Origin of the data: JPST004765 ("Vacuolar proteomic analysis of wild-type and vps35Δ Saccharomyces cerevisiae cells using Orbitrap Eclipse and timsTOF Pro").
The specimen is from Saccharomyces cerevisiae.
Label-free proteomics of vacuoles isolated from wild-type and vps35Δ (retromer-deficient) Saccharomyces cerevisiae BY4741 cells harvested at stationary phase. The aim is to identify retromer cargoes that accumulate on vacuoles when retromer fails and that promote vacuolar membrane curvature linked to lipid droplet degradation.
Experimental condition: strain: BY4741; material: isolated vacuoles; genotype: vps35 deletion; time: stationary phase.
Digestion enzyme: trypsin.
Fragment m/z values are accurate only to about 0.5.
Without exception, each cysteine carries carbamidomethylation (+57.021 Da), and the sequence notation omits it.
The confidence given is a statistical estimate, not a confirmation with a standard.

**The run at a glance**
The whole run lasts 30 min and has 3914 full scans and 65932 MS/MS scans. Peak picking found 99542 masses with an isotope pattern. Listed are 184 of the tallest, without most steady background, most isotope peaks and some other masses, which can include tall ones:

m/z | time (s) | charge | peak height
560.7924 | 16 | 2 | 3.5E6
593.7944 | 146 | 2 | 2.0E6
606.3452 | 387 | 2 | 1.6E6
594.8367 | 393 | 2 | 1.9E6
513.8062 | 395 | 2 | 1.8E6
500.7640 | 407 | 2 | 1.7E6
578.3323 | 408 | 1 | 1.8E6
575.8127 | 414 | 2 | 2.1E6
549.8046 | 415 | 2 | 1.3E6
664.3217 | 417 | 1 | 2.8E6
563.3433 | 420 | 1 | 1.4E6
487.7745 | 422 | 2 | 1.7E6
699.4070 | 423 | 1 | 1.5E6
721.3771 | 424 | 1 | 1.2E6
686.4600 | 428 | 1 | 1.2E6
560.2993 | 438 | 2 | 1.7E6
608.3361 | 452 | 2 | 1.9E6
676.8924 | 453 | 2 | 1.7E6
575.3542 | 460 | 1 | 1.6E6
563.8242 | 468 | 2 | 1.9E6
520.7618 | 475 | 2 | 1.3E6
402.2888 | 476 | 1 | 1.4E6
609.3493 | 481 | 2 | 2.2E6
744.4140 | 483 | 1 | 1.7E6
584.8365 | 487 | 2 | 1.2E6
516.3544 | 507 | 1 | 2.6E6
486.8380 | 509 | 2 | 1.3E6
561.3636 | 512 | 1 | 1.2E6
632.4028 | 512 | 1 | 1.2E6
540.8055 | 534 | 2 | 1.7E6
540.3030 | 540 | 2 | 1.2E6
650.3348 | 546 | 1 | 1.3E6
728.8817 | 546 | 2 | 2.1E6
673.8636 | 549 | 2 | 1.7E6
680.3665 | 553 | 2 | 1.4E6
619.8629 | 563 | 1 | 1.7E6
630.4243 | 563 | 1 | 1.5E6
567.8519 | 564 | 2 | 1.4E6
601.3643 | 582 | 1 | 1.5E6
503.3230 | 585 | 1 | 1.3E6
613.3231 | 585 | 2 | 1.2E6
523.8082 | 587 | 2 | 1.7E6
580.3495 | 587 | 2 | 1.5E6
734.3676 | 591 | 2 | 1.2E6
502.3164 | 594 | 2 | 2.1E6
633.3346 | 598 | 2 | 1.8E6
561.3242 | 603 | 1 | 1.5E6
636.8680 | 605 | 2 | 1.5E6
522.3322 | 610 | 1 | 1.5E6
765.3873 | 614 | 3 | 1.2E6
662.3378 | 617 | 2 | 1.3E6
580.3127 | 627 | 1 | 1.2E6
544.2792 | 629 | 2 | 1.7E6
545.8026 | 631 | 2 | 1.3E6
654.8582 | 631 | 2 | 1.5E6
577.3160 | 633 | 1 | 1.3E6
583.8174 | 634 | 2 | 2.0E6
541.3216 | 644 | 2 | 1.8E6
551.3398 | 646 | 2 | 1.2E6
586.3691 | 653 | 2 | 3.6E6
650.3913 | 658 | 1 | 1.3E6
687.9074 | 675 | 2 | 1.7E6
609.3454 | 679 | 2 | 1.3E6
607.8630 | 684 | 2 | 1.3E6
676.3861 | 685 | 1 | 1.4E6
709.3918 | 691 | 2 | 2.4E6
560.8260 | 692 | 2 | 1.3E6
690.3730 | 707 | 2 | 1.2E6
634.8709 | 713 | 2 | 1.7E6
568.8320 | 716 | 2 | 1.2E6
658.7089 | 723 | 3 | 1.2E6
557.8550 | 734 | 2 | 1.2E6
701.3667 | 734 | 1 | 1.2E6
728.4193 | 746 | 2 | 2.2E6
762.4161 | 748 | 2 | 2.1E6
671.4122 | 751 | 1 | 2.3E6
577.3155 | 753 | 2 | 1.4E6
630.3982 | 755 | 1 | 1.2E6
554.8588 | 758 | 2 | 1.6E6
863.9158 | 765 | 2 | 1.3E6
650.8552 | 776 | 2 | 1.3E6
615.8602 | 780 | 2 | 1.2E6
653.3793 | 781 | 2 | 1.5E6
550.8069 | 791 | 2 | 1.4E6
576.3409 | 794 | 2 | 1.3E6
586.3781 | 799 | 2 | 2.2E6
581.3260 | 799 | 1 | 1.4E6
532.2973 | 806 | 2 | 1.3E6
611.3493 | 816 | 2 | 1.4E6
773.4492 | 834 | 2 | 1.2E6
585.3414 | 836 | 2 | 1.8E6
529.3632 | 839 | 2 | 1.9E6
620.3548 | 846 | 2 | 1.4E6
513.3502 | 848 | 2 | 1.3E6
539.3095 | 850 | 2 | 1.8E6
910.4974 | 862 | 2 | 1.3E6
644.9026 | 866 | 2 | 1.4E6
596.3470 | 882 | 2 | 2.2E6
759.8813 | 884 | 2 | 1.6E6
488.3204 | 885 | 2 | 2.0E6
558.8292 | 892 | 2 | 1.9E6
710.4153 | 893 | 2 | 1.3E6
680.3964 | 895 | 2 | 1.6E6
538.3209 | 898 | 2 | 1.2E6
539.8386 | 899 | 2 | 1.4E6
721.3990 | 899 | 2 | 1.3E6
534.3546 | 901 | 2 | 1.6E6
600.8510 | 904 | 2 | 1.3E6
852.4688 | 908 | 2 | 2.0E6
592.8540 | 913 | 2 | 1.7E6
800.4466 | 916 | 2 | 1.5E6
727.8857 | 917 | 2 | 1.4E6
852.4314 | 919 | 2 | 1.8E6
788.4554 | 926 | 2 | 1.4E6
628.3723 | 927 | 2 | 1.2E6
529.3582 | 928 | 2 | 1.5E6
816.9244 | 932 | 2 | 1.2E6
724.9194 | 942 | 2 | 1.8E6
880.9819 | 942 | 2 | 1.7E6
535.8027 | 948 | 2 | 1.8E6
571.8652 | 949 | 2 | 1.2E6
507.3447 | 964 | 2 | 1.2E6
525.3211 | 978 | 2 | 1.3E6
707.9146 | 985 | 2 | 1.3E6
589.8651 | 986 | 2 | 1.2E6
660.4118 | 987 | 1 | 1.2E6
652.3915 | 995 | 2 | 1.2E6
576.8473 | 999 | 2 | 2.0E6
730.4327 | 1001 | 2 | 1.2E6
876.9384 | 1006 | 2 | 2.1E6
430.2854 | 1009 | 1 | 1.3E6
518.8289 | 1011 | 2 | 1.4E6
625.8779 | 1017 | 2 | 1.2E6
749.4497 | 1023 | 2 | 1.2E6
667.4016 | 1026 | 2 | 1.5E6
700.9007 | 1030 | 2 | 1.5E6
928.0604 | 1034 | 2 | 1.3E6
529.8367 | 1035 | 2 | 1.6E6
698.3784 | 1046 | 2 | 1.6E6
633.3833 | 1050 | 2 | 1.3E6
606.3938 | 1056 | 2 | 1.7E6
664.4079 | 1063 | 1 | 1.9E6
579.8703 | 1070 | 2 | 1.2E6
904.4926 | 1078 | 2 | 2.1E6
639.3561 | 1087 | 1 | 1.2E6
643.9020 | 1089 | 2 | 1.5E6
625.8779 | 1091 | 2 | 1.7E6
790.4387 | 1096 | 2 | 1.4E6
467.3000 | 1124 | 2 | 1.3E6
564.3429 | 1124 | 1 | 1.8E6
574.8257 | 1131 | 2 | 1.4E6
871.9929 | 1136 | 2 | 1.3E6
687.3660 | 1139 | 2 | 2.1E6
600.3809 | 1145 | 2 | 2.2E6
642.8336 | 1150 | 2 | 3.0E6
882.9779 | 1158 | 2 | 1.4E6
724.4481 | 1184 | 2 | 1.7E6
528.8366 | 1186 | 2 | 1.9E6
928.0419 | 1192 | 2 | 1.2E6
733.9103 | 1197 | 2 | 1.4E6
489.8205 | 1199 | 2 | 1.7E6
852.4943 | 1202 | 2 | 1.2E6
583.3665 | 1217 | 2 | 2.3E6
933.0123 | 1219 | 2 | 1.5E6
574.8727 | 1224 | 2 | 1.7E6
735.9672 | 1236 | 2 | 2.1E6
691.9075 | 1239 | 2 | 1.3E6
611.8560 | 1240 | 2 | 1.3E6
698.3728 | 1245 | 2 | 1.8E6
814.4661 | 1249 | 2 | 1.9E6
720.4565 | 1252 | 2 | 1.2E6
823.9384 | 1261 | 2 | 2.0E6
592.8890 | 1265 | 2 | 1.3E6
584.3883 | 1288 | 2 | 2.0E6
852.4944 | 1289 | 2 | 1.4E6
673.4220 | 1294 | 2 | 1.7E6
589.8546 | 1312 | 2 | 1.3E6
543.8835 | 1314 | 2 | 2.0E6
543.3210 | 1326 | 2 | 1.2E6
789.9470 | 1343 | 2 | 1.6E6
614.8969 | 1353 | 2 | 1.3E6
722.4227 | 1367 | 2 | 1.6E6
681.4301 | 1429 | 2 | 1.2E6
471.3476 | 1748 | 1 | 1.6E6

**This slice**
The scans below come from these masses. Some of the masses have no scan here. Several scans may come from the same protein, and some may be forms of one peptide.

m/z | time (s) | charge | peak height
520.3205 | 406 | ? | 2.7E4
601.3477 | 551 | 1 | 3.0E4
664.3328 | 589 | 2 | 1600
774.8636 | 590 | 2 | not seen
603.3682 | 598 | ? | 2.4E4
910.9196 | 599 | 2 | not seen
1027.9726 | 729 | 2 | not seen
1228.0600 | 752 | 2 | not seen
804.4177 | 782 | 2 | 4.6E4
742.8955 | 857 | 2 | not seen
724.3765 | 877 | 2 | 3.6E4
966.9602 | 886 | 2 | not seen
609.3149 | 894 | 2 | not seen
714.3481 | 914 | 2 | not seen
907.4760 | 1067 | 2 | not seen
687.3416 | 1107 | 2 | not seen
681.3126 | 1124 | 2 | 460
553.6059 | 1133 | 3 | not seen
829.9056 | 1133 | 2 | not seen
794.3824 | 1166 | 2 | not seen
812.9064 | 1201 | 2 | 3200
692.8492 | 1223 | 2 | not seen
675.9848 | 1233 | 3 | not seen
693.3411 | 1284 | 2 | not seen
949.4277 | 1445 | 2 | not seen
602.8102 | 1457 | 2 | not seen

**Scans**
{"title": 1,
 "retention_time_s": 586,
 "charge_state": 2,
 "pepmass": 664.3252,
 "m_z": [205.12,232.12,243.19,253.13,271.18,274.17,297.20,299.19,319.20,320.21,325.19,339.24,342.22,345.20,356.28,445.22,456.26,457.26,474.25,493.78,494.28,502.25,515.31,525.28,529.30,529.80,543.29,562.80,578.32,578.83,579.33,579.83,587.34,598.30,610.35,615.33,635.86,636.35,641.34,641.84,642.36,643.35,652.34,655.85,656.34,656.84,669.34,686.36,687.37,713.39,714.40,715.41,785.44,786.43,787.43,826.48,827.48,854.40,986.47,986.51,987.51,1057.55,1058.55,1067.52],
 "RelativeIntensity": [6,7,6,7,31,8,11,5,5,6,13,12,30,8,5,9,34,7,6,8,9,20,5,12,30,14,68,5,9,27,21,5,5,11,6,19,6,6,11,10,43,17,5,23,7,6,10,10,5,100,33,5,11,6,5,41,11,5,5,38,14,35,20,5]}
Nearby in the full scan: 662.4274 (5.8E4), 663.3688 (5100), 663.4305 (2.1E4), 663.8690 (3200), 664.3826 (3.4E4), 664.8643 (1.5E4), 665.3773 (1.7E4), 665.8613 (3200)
What it could be: {"GNVACLAVSHDGK": 0.99}
Matched peaks: 243.19 a3, 253.13 b3-H2O, 271.18 b3, 319.20 y3, 325.19 b4-NH3, 342.22 b4, 456.26 y4, 457.26 y4 M+1, 474.25 a5, 493.78 y9++, 502.25 b5, 525.28 y5-H2O, 529.30 y10++, 543.29 y5, 578.83 y11++, 587.34 a6, 598.30 b6-NH3, 615.33 b6, 635.86 y12++, 642.36 y6, 643.35 y6 M+1, 669.34 b7-NH3, 686.36 b7, 687.37 b7 M+1, 713.39 y7, 714.40 y7 M+1, 785.44 b8, 786.43 b8 M+1, 826.48 y8, 827.48 y8 M+1, 854.40 b9-H2O, 986.51 y9, 987.51 y9 M+1, 1057.55 y10, 1058.55 y10 M+1

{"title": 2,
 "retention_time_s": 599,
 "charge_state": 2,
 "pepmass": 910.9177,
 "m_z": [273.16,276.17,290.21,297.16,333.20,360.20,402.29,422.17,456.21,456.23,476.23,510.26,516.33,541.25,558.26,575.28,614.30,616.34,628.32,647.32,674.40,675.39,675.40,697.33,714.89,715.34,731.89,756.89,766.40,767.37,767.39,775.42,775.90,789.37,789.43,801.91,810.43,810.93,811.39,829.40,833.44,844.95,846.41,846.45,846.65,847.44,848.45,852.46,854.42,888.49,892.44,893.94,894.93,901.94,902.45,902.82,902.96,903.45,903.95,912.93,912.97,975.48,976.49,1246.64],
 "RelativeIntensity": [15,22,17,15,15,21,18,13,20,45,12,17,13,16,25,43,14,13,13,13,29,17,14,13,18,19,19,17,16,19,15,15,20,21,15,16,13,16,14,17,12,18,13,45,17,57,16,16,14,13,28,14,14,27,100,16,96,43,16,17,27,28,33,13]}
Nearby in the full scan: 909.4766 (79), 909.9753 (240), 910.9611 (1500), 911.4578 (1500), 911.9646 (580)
What it could be: {"SNASNTGTLEGDSANLNR": 0.99}
Matched peaks: 273.16 b3, 360.20 b4, 402.29 y3, 456.23 b5-H2O, 516.33 y4, 558.26 b6-NH3, 575.28 b6, 614.30 b7-H2O, 674.40 y6, 715.34 b8-H2O, 789.37 y7, 810.43 y16++, 829.40 b9-NH3 or y8-NH3, 846.41 y8 or b9, 901.94 precursor-H2O++, 975.48 y9 or b10, 1246.64 y12

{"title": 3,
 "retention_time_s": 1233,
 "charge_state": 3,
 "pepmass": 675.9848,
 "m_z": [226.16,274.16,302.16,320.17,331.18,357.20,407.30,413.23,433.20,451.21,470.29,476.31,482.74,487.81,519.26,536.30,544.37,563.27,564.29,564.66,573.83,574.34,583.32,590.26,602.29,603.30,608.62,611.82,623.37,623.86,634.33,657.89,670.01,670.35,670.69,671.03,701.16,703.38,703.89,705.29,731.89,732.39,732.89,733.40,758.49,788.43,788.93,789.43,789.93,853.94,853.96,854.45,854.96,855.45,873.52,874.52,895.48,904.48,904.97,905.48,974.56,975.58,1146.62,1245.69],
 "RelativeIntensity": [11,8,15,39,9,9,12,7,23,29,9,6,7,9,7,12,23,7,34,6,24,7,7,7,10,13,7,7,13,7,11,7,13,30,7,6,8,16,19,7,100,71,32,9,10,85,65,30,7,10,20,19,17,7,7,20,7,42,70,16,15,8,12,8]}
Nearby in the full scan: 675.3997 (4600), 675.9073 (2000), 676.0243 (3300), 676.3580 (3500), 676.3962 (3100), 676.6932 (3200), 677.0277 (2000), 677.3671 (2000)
What it could be: {"SMTMIGCVGDTDTIHLFK": 0.99}
Matched peaks: 226.16 b4++, 302.16 b3-H2O, 320.17 b3, 407.30 y3, 433.20 b4-H2O, 451.21 b4, 487.81 y8++, 536.30 a5 or y9-H2O++, 544.37 y4, 564.29 b5, 573.83 y10++, 603.30 b6-H2O, 623.37 y11++, 670.35 precursor-H2O+++, 703.38 y12++, 731.89 y13++, 758.49 y6, 788.43 y14++, 853.96 y15++, 873.52 y7, 895.48 y16-H2O++, 904.48 y16++, 974.56 y8, 975.58 y8 M+1, 1146.62 y10, 1245.69 y11

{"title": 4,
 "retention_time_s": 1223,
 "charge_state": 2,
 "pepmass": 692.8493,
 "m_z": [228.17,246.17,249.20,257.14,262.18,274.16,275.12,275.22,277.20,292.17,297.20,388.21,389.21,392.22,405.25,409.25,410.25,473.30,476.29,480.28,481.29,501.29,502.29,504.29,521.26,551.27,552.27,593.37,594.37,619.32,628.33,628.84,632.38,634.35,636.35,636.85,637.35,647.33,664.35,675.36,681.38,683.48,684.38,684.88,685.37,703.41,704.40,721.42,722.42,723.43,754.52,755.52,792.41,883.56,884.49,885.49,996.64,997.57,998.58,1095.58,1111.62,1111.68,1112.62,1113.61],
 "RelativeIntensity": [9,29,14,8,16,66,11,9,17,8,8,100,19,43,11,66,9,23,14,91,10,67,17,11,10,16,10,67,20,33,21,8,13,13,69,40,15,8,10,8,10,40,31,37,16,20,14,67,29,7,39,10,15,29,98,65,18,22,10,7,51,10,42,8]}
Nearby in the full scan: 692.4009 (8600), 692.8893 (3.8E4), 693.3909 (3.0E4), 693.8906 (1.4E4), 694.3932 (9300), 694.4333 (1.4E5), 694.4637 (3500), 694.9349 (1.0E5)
What it could be: {"LCNLYQLAFDK": 0.99}
Matched peaks: 246.17 a2, 257.14 b2-NH3, 262.18 y2, 274.16 b2, 297.20 y5++, 388.21 b3, 389.21 b3 M+1, 392.22 y3-NH3, 409.25 y3, 410.25 y3 M+1, 473.30 a4, 480.28 y4, 481.29 y4 M+1, 501.29 b4, 502.29 b4 M+1, 593.37 y5, 594.37 y5 M+1, 636.35 y10++, 647.33 b5-NH3, 664.35 b5, 703.41 y6-H2O, 721.42 y6, 722.42 y6 M+1, 792.41 b6, 884.49 y7, 885.49 y7 M+1, 997.57 y8, 998.58 y8 M+1, 1095.58 a9, 1111.62 y9

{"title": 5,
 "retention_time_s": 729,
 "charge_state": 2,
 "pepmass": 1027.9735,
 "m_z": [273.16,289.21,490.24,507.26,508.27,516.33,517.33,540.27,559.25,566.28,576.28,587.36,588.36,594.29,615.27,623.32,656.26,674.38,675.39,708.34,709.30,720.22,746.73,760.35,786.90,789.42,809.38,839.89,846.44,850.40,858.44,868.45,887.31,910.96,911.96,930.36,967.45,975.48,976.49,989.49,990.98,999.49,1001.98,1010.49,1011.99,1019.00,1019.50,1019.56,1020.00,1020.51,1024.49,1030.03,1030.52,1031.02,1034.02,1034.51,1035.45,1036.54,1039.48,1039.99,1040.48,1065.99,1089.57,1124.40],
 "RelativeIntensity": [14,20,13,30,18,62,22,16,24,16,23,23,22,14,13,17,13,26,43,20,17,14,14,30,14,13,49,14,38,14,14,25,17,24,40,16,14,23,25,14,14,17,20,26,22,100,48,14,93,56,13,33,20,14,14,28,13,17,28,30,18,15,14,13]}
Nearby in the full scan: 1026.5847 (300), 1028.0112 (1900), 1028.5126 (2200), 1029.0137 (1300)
Compared with scan 2, the neutral mass is about 234.11 Da heavier. Recurring here: scan 2's y4, y6 and y7. Shifted by that mass: scan 2's b3 to 507.26 (b5 here), b4 to 594.29 (b6 here), b6 to 809.38 (b8 here).
What it could be: {"SFSNASNTGTLEGDSANLNR": 0.99}
Matched peaks: 289.21 y2, 490.24 b5-NH3, 507.26 b5, 516.33 y4, 517.33 y4 M+1, 566.28 a6, 576.28 b6-H2O, 587.36 y5, 594.29 b6, 674.38 y6, 708.34 b7, 789.42 y7, 809.38 b8, 846.44 y8, 910.96 y18++, 967.45 b10, 975.48 y9, 1019.00 precursor-H2O++

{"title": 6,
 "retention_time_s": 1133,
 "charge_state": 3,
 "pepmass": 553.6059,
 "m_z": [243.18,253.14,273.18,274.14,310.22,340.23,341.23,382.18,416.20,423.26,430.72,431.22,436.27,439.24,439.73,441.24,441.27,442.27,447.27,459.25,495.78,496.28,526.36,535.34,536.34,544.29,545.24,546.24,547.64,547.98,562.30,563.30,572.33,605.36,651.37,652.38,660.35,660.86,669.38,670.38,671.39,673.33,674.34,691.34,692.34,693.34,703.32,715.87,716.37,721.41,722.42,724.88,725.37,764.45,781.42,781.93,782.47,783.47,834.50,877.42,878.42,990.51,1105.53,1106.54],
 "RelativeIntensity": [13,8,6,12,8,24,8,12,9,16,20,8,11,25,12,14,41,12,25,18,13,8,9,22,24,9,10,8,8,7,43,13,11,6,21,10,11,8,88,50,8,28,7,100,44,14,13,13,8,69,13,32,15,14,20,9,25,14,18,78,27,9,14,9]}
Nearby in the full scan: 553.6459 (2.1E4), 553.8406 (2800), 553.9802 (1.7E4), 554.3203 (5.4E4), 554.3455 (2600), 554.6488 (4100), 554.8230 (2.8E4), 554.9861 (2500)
What it could be: {"PLETIDLWEDHYK": 0.99}
Matched peaks: 310.22 y2, 340.23 b3, 423.26 b4-H2O, 439.24 y6++, 441.27 b4, 442.27 b4 M+1, 447.27 y3, 495.78 y7++, 526.36 a5, 536.34 b5-H2O, 544.29 y4-H2O or y8-H2O++, 545.24 y4-NH3, 547.64 precursor-H2O+++, 562.30 y4, 563.30 y4 M+1, 651.37 b6-H2O or y10-H2O++, 660.35 y10++, 669.38 b6, 670.38 b6 M+1, 673.33 y5-H2O, 691.34 y5, 692.34 y5 M+1, 724.88 y11++, 764.45 b7-H2O, 781.42 y12++, 782.47 b7, 783.47 b7 M+1, 877.42 y6, 878.42 y6 M+1, 990.51 y7, 1105.53 y8, 1106.54 y8 M+1

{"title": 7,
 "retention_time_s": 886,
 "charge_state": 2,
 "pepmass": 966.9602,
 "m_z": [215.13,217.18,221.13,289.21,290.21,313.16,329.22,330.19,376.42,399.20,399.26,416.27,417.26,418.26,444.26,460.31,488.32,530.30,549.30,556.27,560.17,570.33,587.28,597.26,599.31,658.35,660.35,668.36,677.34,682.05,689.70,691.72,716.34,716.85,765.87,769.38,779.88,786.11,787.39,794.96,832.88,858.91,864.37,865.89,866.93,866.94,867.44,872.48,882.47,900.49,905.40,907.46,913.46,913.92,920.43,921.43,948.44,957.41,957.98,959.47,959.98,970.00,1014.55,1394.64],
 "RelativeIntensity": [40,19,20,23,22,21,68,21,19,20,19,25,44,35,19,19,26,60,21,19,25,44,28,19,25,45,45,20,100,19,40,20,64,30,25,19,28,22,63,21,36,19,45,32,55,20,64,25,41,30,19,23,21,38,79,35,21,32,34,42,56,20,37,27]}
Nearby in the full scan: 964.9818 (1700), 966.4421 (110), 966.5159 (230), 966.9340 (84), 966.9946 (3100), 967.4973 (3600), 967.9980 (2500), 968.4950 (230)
What it could be: {"SIQNSQELIDQEMQNR": 0.99}
Matched peaks: 289.21 y2, 329.22 b3, 399.20 y3-H2O, 417.26 y3, 530.30 b5, 658.35 b6, 660.35 y5-NH3, 677.34 y5, 769.38 b7-H2O, 787.39 b7, 866.93 y14++, 872.48 a8, 882.47 b8-H2O, 900.49 b8, 920.43 y7, 921.43 y7 M+1, 957.98 precursor-H2O++

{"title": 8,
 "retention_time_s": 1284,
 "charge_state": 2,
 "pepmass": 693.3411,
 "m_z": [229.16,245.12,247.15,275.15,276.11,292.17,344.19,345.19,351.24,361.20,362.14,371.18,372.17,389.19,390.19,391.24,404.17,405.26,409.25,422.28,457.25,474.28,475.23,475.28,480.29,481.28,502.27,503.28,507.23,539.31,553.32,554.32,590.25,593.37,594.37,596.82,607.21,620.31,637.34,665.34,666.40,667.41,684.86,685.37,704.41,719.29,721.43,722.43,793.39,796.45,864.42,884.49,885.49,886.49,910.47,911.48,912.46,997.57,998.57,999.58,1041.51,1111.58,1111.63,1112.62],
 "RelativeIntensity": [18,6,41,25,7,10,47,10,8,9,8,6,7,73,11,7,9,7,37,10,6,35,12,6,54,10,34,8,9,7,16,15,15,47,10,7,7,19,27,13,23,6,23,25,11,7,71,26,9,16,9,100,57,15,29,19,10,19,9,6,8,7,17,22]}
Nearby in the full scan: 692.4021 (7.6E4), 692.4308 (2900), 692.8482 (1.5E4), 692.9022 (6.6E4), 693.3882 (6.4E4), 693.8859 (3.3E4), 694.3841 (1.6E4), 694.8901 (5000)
Against scan 4, the neutral mass is about 0.98 Da heavier. The peaks in common include scan 4's y3, y4, y5, y6, y7 and y8.
What it could be: {"LCN[Deamidated]LYQLAFDK": 0.90}
Matched peaks: 245.12 y2-NH3, 361.20 a3, 371.18 b3-H2O, 372.17 b3-NH3, 389.19 b3, 390.19 b3 M+1, 409.25 y3, 474.28 a4, 480.29 y4, 481.28 y4 M+1, 502.27 b4, 503.28 b4 M+1, 593.37 y5, 594.37 y5 M+1, 665.34 b5, 704.41 y6-NH3, 721.43 y6, 722.43 y6 M+1, 793.39 b6, 884.49 y7, 885.49 y7 M+1, 997.57 y8, 998.57 y8 M+1, 1112.62 y9

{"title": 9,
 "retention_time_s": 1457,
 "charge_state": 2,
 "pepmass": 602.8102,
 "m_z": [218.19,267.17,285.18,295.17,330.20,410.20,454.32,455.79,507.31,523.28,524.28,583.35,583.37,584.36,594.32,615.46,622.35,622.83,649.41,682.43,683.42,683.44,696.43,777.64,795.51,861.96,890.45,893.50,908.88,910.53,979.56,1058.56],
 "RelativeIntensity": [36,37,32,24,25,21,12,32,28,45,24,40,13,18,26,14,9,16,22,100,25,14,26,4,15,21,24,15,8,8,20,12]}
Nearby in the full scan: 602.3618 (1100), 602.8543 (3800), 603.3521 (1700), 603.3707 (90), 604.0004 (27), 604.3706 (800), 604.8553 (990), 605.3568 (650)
What it could be: none found

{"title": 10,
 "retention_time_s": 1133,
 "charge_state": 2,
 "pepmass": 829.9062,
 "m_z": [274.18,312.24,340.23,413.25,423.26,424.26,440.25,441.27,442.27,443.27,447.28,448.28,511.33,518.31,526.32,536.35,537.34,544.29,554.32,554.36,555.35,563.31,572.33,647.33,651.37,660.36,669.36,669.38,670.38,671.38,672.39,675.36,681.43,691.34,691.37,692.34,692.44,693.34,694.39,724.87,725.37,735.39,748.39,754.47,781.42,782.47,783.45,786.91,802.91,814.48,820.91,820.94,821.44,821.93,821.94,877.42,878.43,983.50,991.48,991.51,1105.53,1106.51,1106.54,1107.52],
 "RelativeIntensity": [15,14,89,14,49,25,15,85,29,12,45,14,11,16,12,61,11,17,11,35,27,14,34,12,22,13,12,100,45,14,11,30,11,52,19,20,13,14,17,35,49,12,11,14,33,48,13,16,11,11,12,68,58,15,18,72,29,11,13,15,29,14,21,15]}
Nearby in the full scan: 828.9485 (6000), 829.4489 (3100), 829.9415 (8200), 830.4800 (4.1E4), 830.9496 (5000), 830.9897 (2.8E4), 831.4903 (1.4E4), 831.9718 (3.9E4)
Same neutral mass as scan 6, in a different charge state and at about the same time. Shared peaks include that scan's b7, y3, y5, y6, y8, y10++, y11++ and y12++.
What it could be: {"PLETIDLWEDHYK": 0.99}
Matched peaks: 312.24 a3, 340.23 b3, 413.25 a4, 423.26 b4-H2O, 441.27 b4, 442.27 b4 M+1, 447.28 y3, 448.28 y3 M+1, 526.32 a5, 536.35 b5-H2O, 537.34 b5-H2O M+1, 544.29 y4-H2O or y8-H2O++, 554.36 b5, 651.37 b6-H2O, 660.36 y10++, 669.38 b6, 670.38 b6 M+1, 675.36 b11++, 691.34 y5, 724.87 y11++, 754.47 a7, 781.42 y12++, 782.47 b7, 783.45 b7 M+1, 820.94 precursor-H2O++, 877.42 y6, 878.43 y6 M+1, 1105.53 y8, 1106.51 y8 M+1

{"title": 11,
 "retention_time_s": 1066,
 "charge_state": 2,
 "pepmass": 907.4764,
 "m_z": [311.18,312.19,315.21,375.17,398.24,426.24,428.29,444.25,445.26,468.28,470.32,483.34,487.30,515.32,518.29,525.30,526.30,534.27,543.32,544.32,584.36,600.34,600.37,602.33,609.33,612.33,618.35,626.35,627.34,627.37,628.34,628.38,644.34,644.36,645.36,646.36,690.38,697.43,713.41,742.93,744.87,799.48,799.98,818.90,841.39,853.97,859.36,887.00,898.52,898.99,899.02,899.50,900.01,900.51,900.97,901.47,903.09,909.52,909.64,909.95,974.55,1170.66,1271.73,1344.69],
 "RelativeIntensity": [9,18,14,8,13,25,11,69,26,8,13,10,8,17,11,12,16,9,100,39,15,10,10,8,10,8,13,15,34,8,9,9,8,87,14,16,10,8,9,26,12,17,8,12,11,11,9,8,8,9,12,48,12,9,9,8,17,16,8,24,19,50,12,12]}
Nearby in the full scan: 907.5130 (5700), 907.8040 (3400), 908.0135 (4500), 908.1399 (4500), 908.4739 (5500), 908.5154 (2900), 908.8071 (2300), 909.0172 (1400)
What it could be: {"DTLNVTPVNYLNSVHK": 0.99}
Matched peaks: 312.19 b3-H2O, 426.24 b4-H2O, 444.25 b4, 445.26 b4 M+1, 470.32 y4, 515.32 a5, 525.30 b5-H2O, 526.30 b5-NH3, 543.32 b5, 544.32 b5 M+1, 584.36 y5, 626.35 b6-H2O, 627.34 b6-NH3, 644.36 b6, 645.36 b6 M+1, 697.43 y6, 713.41 a7, 742.93 y13++, 799.48 y14++, 898.52 precursor-H2O++, 974.55 y8, 1170.66 y10, 1271.73 y11, 1344.69 b12

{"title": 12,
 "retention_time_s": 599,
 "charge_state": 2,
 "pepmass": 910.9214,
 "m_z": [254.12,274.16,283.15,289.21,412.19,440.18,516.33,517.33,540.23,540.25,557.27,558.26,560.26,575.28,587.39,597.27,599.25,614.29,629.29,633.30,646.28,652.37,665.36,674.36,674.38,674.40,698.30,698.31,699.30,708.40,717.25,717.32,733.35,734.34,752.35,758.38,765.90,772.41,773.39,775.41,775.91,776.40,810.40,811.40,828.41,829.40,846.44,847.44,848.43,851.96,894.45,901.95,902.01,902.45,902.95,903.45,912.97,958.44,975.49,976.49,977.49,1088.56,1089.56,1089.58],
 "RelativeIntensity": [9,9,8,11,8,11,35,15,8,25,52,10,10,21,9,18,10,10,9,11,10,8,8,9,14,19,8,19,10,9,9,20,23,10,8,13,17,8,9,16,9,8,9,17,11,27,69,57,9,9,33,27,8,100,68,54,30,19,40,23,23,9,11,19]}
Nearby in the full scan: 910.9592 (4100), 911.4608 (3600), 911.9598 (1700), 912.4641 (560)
The same precursor as scan 2 and at about the same time. Recurring here: scan 2's b6, y4, y6 and y16++.
What it could be: {"SNASNTGTLEGDSANLNR": 0.99}
Matched peaks: 289.21 y2, 516.33 y4, 517.33 y4 M+1, 557.27 b6-H2O, 575.28 b6, 587.39 y5, 614.29 b7-H2O, 674.40 y6, 733.35 b8, 734.34 b8 M+1, 772.41 y7-NH3, 810.40 y16++, 828.41 b9-H2O or y8-H2O, 829.40 b9-NH3 or y8-NH3, 846.44 y8 or b9, 901.95 precursor-H2O++, 958.44 b10-NH3 or y9-NH3, 975.49 y9, 976.49 y9 M+1, 1088.56 y10

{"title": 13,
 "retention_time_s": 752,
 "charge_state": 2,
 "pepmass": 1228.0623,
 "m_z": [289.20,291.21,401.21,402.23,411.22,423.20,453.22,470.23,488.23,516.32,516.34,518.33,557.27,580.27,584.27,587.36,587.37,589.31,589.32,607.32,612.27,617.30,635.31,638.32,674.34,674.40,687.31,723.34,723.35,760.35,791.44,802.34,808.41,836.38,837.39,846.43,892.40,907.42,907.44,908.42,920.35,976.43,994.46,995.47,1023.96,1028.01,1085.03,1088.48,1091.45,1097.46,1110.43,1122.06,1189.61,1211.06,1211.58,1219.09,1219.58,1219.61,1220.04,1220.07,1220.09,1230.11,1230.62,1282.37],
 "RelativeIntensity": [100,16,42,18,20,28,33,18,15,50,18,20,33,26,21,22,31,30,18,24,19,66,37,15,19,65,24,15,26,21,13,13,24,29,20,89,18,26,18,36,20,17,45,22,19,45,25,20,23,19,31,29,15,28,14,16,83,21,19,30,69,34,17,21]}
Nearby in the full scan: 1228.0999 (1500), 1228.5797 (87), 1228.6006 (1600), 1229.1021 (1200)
Compared with scan 5, this peptide measures about 400.18 Da heavier. The peaks in common include scan 5's y2, y4, y5, y6 and y8. Shifted by that mass: scan 5's b5 to 907.42 (b9 here), b6 to 994.46 (b10 here), y7 to 1189.61 (y11 here).
What it could be: {"SQANSFSNASNTGTLEGDSANLNR": 0.90}
Matched peaks: 289.20 y2, 401.21 b4, 402.23 y3, 470.23 b5-H2O, 488.23 b5, 516.32 y4, 587.37 y5, 607.32 a6, 617.30 b6-H2O, 635.31 b6, 674.40 y6, 808.41 a8, 836.38 b8, 837.39 b8 M+1, 846.43 y8, 907.42 b9, 976.43 b10-H2O, 994.46 b10, 995.47 b10 M+1, 1028.01 y20++, 1085.03 y21++, 1088.48 y10, 1091.45 b11-NH3, 1189.61 y11, 1219.09 precursor-H2O++

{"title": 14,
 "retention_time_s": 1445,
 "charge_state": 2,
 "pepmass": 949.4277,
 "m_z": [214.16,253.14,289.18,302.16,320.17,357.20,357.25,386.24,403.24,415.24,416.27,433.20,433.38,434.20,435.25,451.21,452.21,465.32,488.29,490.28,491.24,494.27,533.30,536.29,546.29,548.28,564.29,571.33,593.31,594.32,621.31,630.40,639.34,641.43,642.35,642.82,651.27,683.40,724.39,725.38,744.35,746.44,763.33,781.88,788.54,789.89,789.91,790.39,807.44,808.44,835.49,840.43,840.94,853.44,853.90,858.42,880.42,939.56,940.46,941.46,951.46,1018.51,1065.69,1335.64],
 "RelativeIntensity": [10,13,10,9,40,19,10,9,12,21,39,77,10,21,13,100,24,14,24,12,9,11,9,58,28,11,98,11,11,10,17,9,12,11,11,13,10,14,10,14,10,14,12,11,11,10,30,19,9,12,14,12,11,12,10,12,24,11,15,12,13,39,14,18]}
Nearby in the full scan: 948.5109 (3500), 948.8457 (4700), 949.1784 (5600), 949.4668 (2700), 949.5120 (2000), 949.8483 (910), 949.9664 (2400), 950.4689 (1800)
Relative to scan 3, the neutral mass is about 128.09 Da lighter. Shared peaks include scan 3's b3, b4 and b5. Moved by the same mass, divided by the ion's charge: scan 3's y4 to 416.27 (y3 here), y6 to 630.40 (y5 here), y10 to 1018.51 (y9 here), y12++ to 639.34 (y11++ here), y14++ to 724.39 (y13++ here).
What it could be: {"SMTMIGCVGDTDTIHLF": 0.99}
Matched peaks: 302.16 b3-H2O, 320.17 b3, 416.27 y3, 433.20 b4-H2O, 451.21 b4, 452.21 b4 M+1, 536.29 a5, 546.29 b5-H2O, 564.29 b5, 593.31 a6, 621.31 b6, 630.40 y5, 639.34 y11++, 724.39 y13++, 763.33 b7-H2O, 789.91 y14++, 840.43 y15++, 880.42 b8, 940.46 precursor-H2O++, 1018.51 y9

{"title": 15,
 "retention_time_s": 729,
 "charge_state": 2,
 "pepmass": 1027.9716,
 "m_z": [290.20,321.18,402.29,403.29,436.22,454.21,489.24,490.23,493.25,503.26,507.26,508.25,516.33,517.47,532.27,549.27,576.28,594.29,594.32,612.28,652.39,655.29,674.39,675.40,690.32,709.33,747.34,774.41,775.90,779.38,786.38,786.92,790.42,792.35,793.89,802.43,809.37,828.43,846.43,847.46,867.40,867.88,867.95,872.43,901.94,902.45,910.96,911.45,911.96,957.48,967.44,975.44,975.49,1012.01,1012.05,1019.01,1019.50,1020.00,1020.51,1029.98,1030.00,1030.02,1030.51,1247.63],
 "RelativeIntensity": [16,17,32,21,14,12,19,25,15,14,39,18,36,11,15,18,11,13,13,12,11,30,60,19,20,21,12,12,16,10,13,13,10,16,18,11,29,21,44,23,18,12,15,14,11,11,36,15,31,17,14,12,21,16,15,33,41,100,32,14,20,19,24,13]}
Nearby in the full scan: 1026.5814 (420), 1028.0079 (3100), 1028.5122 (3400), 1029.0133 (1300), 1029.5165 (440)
Same precursor as scan 5 and at about the same time. Shared peaks include that scan's b6, b8, b10, y4, y6, y8, y9 and y18++.
What it could be: {"SFSNASNTGTLEGDSANLNR": 0.99}
Matched peaks: 402.29 y3, 436.22 b4, 489.24 b5-H2O, 490.23 b5-NH3, 507.26 b5, 516.33 y4, 517.47 y4 M+1, 576.28 b6-H2O, 594.29 b6, 674.39 y6, 675.40 y6 M+1, 690.32 b7-H2O, 792.35 b8-NH3, 809.37 b8, 828.43 y8-H2O, 846.43 y8, 847.46 y8 M+1, 867.40 y17++, 910.96 y18++, 957.48 y9-H2O, 967.44 b10, 975.49 y9, 1019.01 precursor-H2O++

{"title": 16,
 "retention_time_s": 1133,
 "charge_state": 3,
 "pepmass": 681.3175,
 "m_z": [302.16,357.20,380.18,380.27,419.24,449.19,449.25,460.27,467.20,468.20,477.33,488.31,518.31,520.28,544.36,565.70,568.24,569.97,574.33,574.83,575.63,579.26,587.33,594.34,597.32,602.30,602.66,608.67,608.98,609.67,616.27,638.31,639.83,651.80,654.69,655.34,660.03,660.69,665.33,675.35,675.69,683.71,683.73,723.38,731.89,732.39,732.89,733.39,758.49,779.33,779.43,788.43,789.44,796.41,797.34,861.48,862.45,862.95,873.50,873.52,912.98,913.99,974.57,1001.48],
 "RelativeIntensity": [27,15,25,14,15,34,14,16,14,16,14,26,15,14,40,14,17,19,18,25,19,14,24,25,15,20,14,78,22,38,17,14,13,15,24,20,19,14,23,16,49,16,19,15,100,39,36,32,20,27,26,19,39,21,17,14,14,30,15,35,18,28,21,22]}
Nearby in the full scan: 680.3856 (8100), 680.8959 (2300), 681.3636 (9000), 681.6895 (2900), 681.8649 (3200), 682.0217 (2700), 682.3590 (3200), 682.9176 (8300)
Relative to scan 3, the neutral mass is about 16.00 Da heavier. The peaks in common include that scan's y4, y6, y7, y8, y13++ and y14++. Shifted by that mass: that scan's b4 to 467.20.
What it could be: {"SMTM[Oxidation]IGCVGDTDTIHLFK": 0.75, "SM[Oxidation]TMIGCVGDTDTIHLFK": 0.15}
Same sequence; the site is what is uncertain.
Matched peaks, assuming the first: 302.16 b3-H2O, 467.20 b4, 477.33 b9++, 544.36 y4, 608.67 y16+++, 675.69 precursor-H2O+++, 731.89 y13++, 758.49 y6, 779.33 b7-H2O or y14-H2O++, 788.43 y14++, 873.52 y7, 974.57 y8

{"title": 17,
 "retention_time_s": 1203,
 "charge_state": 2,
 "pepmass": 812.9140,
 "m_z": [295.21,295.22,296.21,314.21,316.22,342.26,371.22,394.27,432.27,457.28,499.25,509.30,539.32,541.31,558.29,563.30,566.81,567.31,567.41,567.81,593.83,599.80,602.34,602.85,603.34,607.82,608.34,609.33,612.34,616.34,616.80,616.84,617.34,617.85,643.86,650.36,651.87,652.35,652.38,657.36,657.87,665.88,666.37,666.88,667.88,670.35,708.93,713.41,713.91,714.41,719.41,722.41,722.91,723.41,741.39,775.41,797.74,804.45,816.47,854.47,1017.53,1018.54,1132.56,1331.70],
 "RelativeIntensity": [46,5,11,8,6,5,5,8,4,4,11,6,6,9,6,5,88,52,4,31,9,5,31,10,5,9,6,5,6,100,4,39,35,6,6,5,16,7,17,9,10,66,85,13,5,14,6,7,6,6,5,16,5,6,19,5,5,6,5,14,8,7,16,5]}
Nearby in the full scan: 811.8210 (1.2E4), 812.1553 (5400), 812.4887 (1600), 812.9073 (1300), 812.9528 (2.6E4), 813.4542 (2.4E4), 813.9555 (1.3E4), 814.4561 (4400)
What it could be: {"NKPNSEALYDVVIY": 0.99}
Matched peaks: 295.21 y2, 394.27 y3, 541.31 b5, 566.81 b10++, 608.34 y5, 616.34 b11++, 652.38 b6-H2O, 665.88 b12++, 670.35 b6, 722.41 b13++, 741.39 b7, 854.47 b8, 1017.53 b9, 1132.56 b10

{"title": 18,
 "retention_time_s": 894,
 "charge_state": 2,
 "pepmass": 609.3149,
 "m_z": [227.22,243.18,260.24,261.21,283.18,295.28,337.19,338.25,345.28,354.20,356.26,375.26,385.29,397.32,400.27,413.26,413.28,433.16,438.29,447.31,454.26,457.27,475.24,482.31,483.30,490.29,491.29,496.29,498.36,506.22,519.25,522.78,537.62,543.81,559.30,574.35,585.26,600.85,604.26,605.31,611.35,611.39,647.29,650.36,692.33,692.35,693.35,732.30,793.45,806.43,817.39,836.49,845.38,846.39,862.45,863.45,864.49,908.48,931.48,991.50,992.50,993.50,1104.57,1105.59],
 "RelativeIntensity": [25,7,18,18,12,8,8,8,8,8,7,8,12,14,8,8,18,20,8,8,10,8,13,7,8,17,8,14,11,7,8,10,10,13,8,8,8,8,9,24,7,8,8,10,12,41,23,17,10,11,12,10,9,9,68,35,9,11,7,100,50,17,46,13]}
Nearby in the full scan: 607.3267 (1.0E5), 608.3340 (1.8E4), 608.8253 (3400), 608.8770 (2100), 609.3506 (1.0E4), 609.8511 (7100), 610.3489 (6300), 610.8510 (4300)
What it could be: {"ILEGISDDDIK": 0.99}
Matched peaks: 227.22 b2, 243.18 y2-NH3, 260.24 y2, 356.26 b3, 375.26 y3, 385.29 a4, 413.28 b4, 490.29 y4, 496.29 y9++, 498.36 a5, 605.31 y5, 692.35 y6, 693.35 y6 M+1, 845.38 y8-NH3, 862.45 y8, 863.45 y8 M+1, 991.50 y9, 992.50 y9 M+1, 1104.57 y10, 1105.59 y10 M+1

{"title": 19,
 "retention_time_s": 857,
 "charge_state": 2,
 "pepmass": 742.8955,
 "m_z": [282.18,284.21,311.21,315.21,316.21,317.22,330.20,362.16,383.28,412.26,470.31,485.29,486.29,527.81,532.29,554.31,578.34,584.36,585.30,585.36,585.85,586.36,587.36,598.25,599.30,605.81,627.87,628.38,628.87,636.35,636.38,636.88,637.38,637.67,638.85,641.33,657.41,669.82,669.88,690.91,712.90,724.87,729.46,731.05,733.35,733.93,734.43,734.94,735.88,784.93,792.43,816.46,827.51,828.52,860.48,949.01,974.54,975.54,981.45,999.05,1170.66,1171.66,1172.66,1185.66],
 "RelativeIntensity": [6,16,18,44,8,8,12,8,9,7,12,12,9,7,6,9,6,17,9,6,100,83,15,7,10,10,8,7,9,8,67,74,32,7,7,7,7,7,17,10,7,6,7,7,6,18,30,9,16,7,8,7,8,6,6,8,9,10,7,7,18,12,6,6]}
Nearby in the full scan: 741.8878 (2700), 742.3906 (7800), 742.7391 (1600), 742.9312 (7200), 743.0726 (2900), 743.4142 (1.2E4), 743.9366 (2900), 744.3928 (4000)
Relative to scan 11, the neutral mass is about 329.16 Da lighter. Shared peaks include that scan's y4, y5, y8 and y10. Shifted by that mass: that scan's b6 to 315.21 (b3 here).
What it could be: {"NVTPVNYLNSVHK": 0.99}
Matched peaks: 284.21 y2, 315.21 b3, 383.28 y3, 412.26 b4, 470.31 y4, 584.36 y5, 585.85 y10++, 636.38 y11++, 669.88 b12++, 733.93 precursor-H2O++, 860.48 y7, 974.54 y8, 1170.66 y10, 1171.66 y10 M+1

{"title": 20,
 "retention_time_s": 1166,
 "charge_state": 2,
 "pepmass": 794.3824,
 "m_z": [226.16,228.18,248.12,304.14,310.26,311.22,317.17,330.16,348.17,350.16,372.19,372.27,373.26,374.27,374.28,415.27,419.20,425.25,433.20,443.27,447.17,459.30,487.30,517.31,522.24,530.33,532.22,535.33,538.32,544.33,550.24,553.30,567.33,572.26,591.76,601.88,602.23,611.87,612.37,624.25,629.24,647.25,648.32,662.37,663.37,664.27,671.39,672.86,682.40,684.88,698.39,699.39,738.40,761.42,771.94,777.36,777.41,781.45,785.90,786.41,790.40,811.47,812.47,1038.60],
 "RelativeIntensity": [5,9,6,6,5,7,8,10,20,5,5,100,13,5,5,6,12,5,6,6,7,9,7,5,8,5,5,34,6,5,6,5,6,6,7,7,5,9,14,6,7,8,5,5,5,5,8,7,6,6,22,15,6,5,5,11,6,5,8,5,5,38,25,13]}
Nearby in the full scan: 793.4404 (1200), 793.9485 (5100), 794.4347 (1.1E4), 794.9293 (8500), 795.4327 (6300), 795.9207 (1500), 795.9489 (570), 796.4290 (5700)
What it could be: {"MDTMANILYYPQK": 0.99}
Matched peaks: 330.16 b3-H2O, 348.17 b3, 372.27 y3, 373.26 y3 M+1, 517.31 y4-H2O, 522.24 a5, 532.22 b5-H2O, 535.33 y4, 550.24 b5, 647.25 b6-NH3, 664.27 b6, 671.39 y11++, 698.39 y5, 777.36 b7, 811.47 y6, 812.47 y6 M+1, 1038.60 y8

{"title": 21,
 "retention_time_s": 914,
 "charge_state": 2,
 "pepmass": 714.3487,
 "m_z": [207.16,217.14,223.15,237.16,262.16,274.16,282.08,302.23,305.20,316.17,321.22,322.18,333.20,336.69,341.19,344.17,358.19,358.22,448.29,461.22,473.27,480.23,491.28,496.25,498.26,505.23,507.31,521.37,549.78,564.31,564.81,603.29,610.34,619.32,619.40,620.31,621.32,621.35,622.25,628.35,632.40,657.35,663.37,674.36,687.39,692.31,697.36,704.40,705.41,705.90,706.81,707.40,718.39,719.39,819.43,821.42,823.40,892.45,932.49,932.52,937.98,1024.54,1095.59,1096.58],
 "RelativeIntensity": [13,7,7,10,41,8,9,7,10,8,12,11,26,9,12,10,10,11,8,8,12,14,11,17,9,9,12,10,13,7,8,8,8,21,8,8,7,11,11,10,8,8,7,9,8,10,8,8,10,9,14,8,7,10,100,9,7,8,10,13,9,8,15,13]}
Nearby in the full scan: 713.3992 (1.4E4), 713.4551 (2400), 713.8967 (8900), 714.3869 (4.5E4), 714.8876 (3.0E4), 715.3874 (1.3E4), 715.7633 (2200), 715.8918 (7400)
What it could be: {"NFAYITVNESNR": 0.99}
Matched peaks: 262.16 b2, 305.20 a3, 316.17 b3-NH3, 333.20 b3, 358.22 y3-H2O, 496.25 b4, 505.23 y4, 619.32 y5, 657.35 y11++, 692.31 b6-H2O, 705.41 precursor-H2O++, 718.39 y6, 819.43 y7, 932.52 y8, 1024.54 a9, 1095.59 y9

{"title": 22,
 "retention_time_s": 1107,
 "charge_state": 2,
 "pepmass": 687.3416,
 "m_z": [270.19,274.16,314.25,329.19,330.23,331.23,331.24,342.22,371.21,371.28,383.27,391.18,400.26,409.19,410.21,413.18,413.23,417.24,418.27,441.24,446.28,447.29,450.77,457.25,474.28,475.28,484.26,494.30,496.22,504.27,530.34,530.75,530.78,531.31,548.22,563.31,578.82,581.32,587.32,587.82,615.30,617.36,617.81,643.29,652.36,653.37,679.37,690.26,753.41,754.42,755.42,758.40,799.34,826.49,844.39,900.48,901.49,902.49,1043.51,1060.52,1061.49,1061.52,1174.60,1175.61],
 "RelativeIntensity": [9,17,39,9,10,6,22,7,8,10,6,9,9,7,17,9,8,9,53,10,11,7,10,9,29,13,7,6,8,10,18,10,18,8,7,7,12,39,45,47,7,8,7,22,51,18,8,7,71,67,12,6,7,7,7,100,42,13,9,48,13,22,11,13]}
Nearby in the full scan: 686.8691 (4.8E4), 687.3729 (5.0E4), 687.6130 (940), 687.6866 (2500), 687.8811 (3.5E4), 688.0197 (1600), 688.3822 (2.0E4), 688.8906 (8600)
What it could be: {"SILCFTAYSSPK": 0.99}
Matched peaks: 314.25 b3, 331.24 y3, 400.26 y4-H2O, 418.27 y4, 446.28 a4, 450.77 y8++, 457.25 b4-NH3, 474.28 b4, 530.78 y9++, 563.31 y5-H2O, 581.32 y5, 587.32 y10++, 652.36 y6, 653.37 y6 M+1, 753.41 y7, 900.48 y8, 901.49 y8 M+1, 1043.51 b9, 1060.52 y9, 1061.49 y9 M+1

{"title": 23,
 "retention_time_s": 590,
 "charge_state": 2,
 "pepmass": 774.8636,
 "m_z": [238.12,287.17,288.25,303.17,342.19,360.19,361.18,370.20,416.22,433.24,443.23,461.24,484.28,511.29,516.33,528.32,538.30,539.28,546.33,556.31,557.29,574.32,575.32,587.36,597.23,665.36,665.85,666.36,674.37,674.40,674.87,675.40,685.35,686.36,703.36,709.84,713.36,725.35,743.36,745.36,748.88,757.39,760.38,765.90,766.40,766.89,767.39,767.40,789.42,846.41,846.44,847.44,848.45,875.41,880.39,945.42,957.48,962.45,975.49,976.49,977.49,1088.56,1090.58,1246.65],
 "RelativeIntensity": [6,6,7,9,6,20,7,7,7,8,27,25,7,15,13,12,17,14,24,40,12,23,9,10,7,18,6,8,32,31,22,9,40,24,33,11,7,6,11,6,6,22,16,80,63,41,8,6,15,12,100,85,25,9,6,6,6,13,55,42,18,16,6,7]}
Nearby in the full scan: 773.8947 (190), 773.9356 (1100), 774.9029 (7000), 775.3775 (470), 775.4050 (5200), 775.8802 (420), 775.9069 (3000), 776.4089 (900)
Against scan 2, the neutral mass is about 272.11 Da lighter. Shared peaks include that scan's y4, y6, y7 and y12. Shifted by that mass: that scan's b6 to 303.17 (b3 here).
What it could be: {"SNTGTLEGDSANLNR": 0.99}
Matched peaks: 303.17 b3, 342.19 b4-H2O, 360.19 b4, 361.18 b4 M+1, 433.24 a5, 443.23 b5-H2O, 461.24 b5, 516.33 y4, 546.33 a6, 556.31 b6-H2O, 574.32 b6, 575.32 b6 M+1, 587.36 y5, 665.36 y13-H2O++, 674.37 y6, 685.35 b7-H2O, 703.36 b7, 743.36 b8-NH3, 760.38 b8, 765.90 precursor-H2O++, 789.42 y7, 846.44 y8, 875.41 b9, 945.42 b10-NH3, 957.48 y9-H2O, 962.45 b10, 975.49 y9, 976.49 y9 M+1, 1088.56 y10, 1246.65 y12

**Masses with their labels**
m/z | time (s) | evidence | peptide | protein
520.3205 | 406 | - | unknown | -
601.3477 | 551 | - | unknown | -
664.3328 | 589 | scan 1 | GNVACLAVSHDGK | ATG21
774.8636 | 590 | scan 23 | SNTGTLEGDSANLNR | ATG21
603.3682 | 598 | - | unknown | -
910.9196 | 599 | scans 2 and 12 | SNASNTGTLEGDSANLNR | ATG21
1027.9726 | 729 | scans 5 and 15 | SFSNASNTGTLEGDSANLNR | ATG21
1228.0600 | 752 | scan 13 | SQANSFSNASNTGTLEGDSANLNR | ATG21
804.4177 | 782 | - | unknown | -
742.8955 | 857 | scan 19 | NVTPVNYLNSVHK | ATG21
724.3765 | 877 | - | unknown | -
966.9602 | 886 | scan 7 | SIQNSQELIDQEMQNR | YAK1
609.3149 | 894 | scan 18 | ILEGISDDDIK | GPM2
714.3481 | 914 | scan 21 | NFAYITVNESNR | ATG21
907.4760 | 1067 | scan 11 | DTLNVTPVNYLNSVHK | ATG21
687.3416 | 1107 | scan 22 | SILCFTAYSSPK | ATG21
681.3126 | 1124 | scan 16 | SMTM[Oxidation]IGCVGDTDTIHLFK (site uncertain) | ATG21
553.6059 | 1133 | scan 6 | PLETIDLWEDHYK | ATG21
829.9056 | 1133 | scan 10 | PLETIDLWEDHYK | ATG21
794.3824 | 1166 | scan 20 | MDTMANILYYPQK | RPB2
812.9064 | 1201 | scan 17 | NKPNSEALYDVVIY | ATG21
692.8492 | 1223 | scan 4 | LCNLYQLAFDK | ATG21
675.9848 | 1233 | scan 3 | SMTMIGCVGDTDTIHLFK | ATG21
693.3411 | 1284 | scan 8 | LCN[Deamidated]LYQLAFDK | ATG21
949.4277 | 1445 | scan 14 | SMTMIGCVGDTDTIHLF | ATG21
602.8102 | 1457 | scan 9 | unknown | -

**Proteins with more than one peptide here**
- Scans 1, 2, 3, 4, 5, 6, 8, 10, 11, 12, 13, 14, 15, 16, 17, 19, 21, 22 and 23: 14 peptides of Autophagy-related protein 21 (ATG21, Q02887). These scans cover residues 173-185, 187-210, 254-265, 267-309, 348-376 and 442-453 of its 496 residues.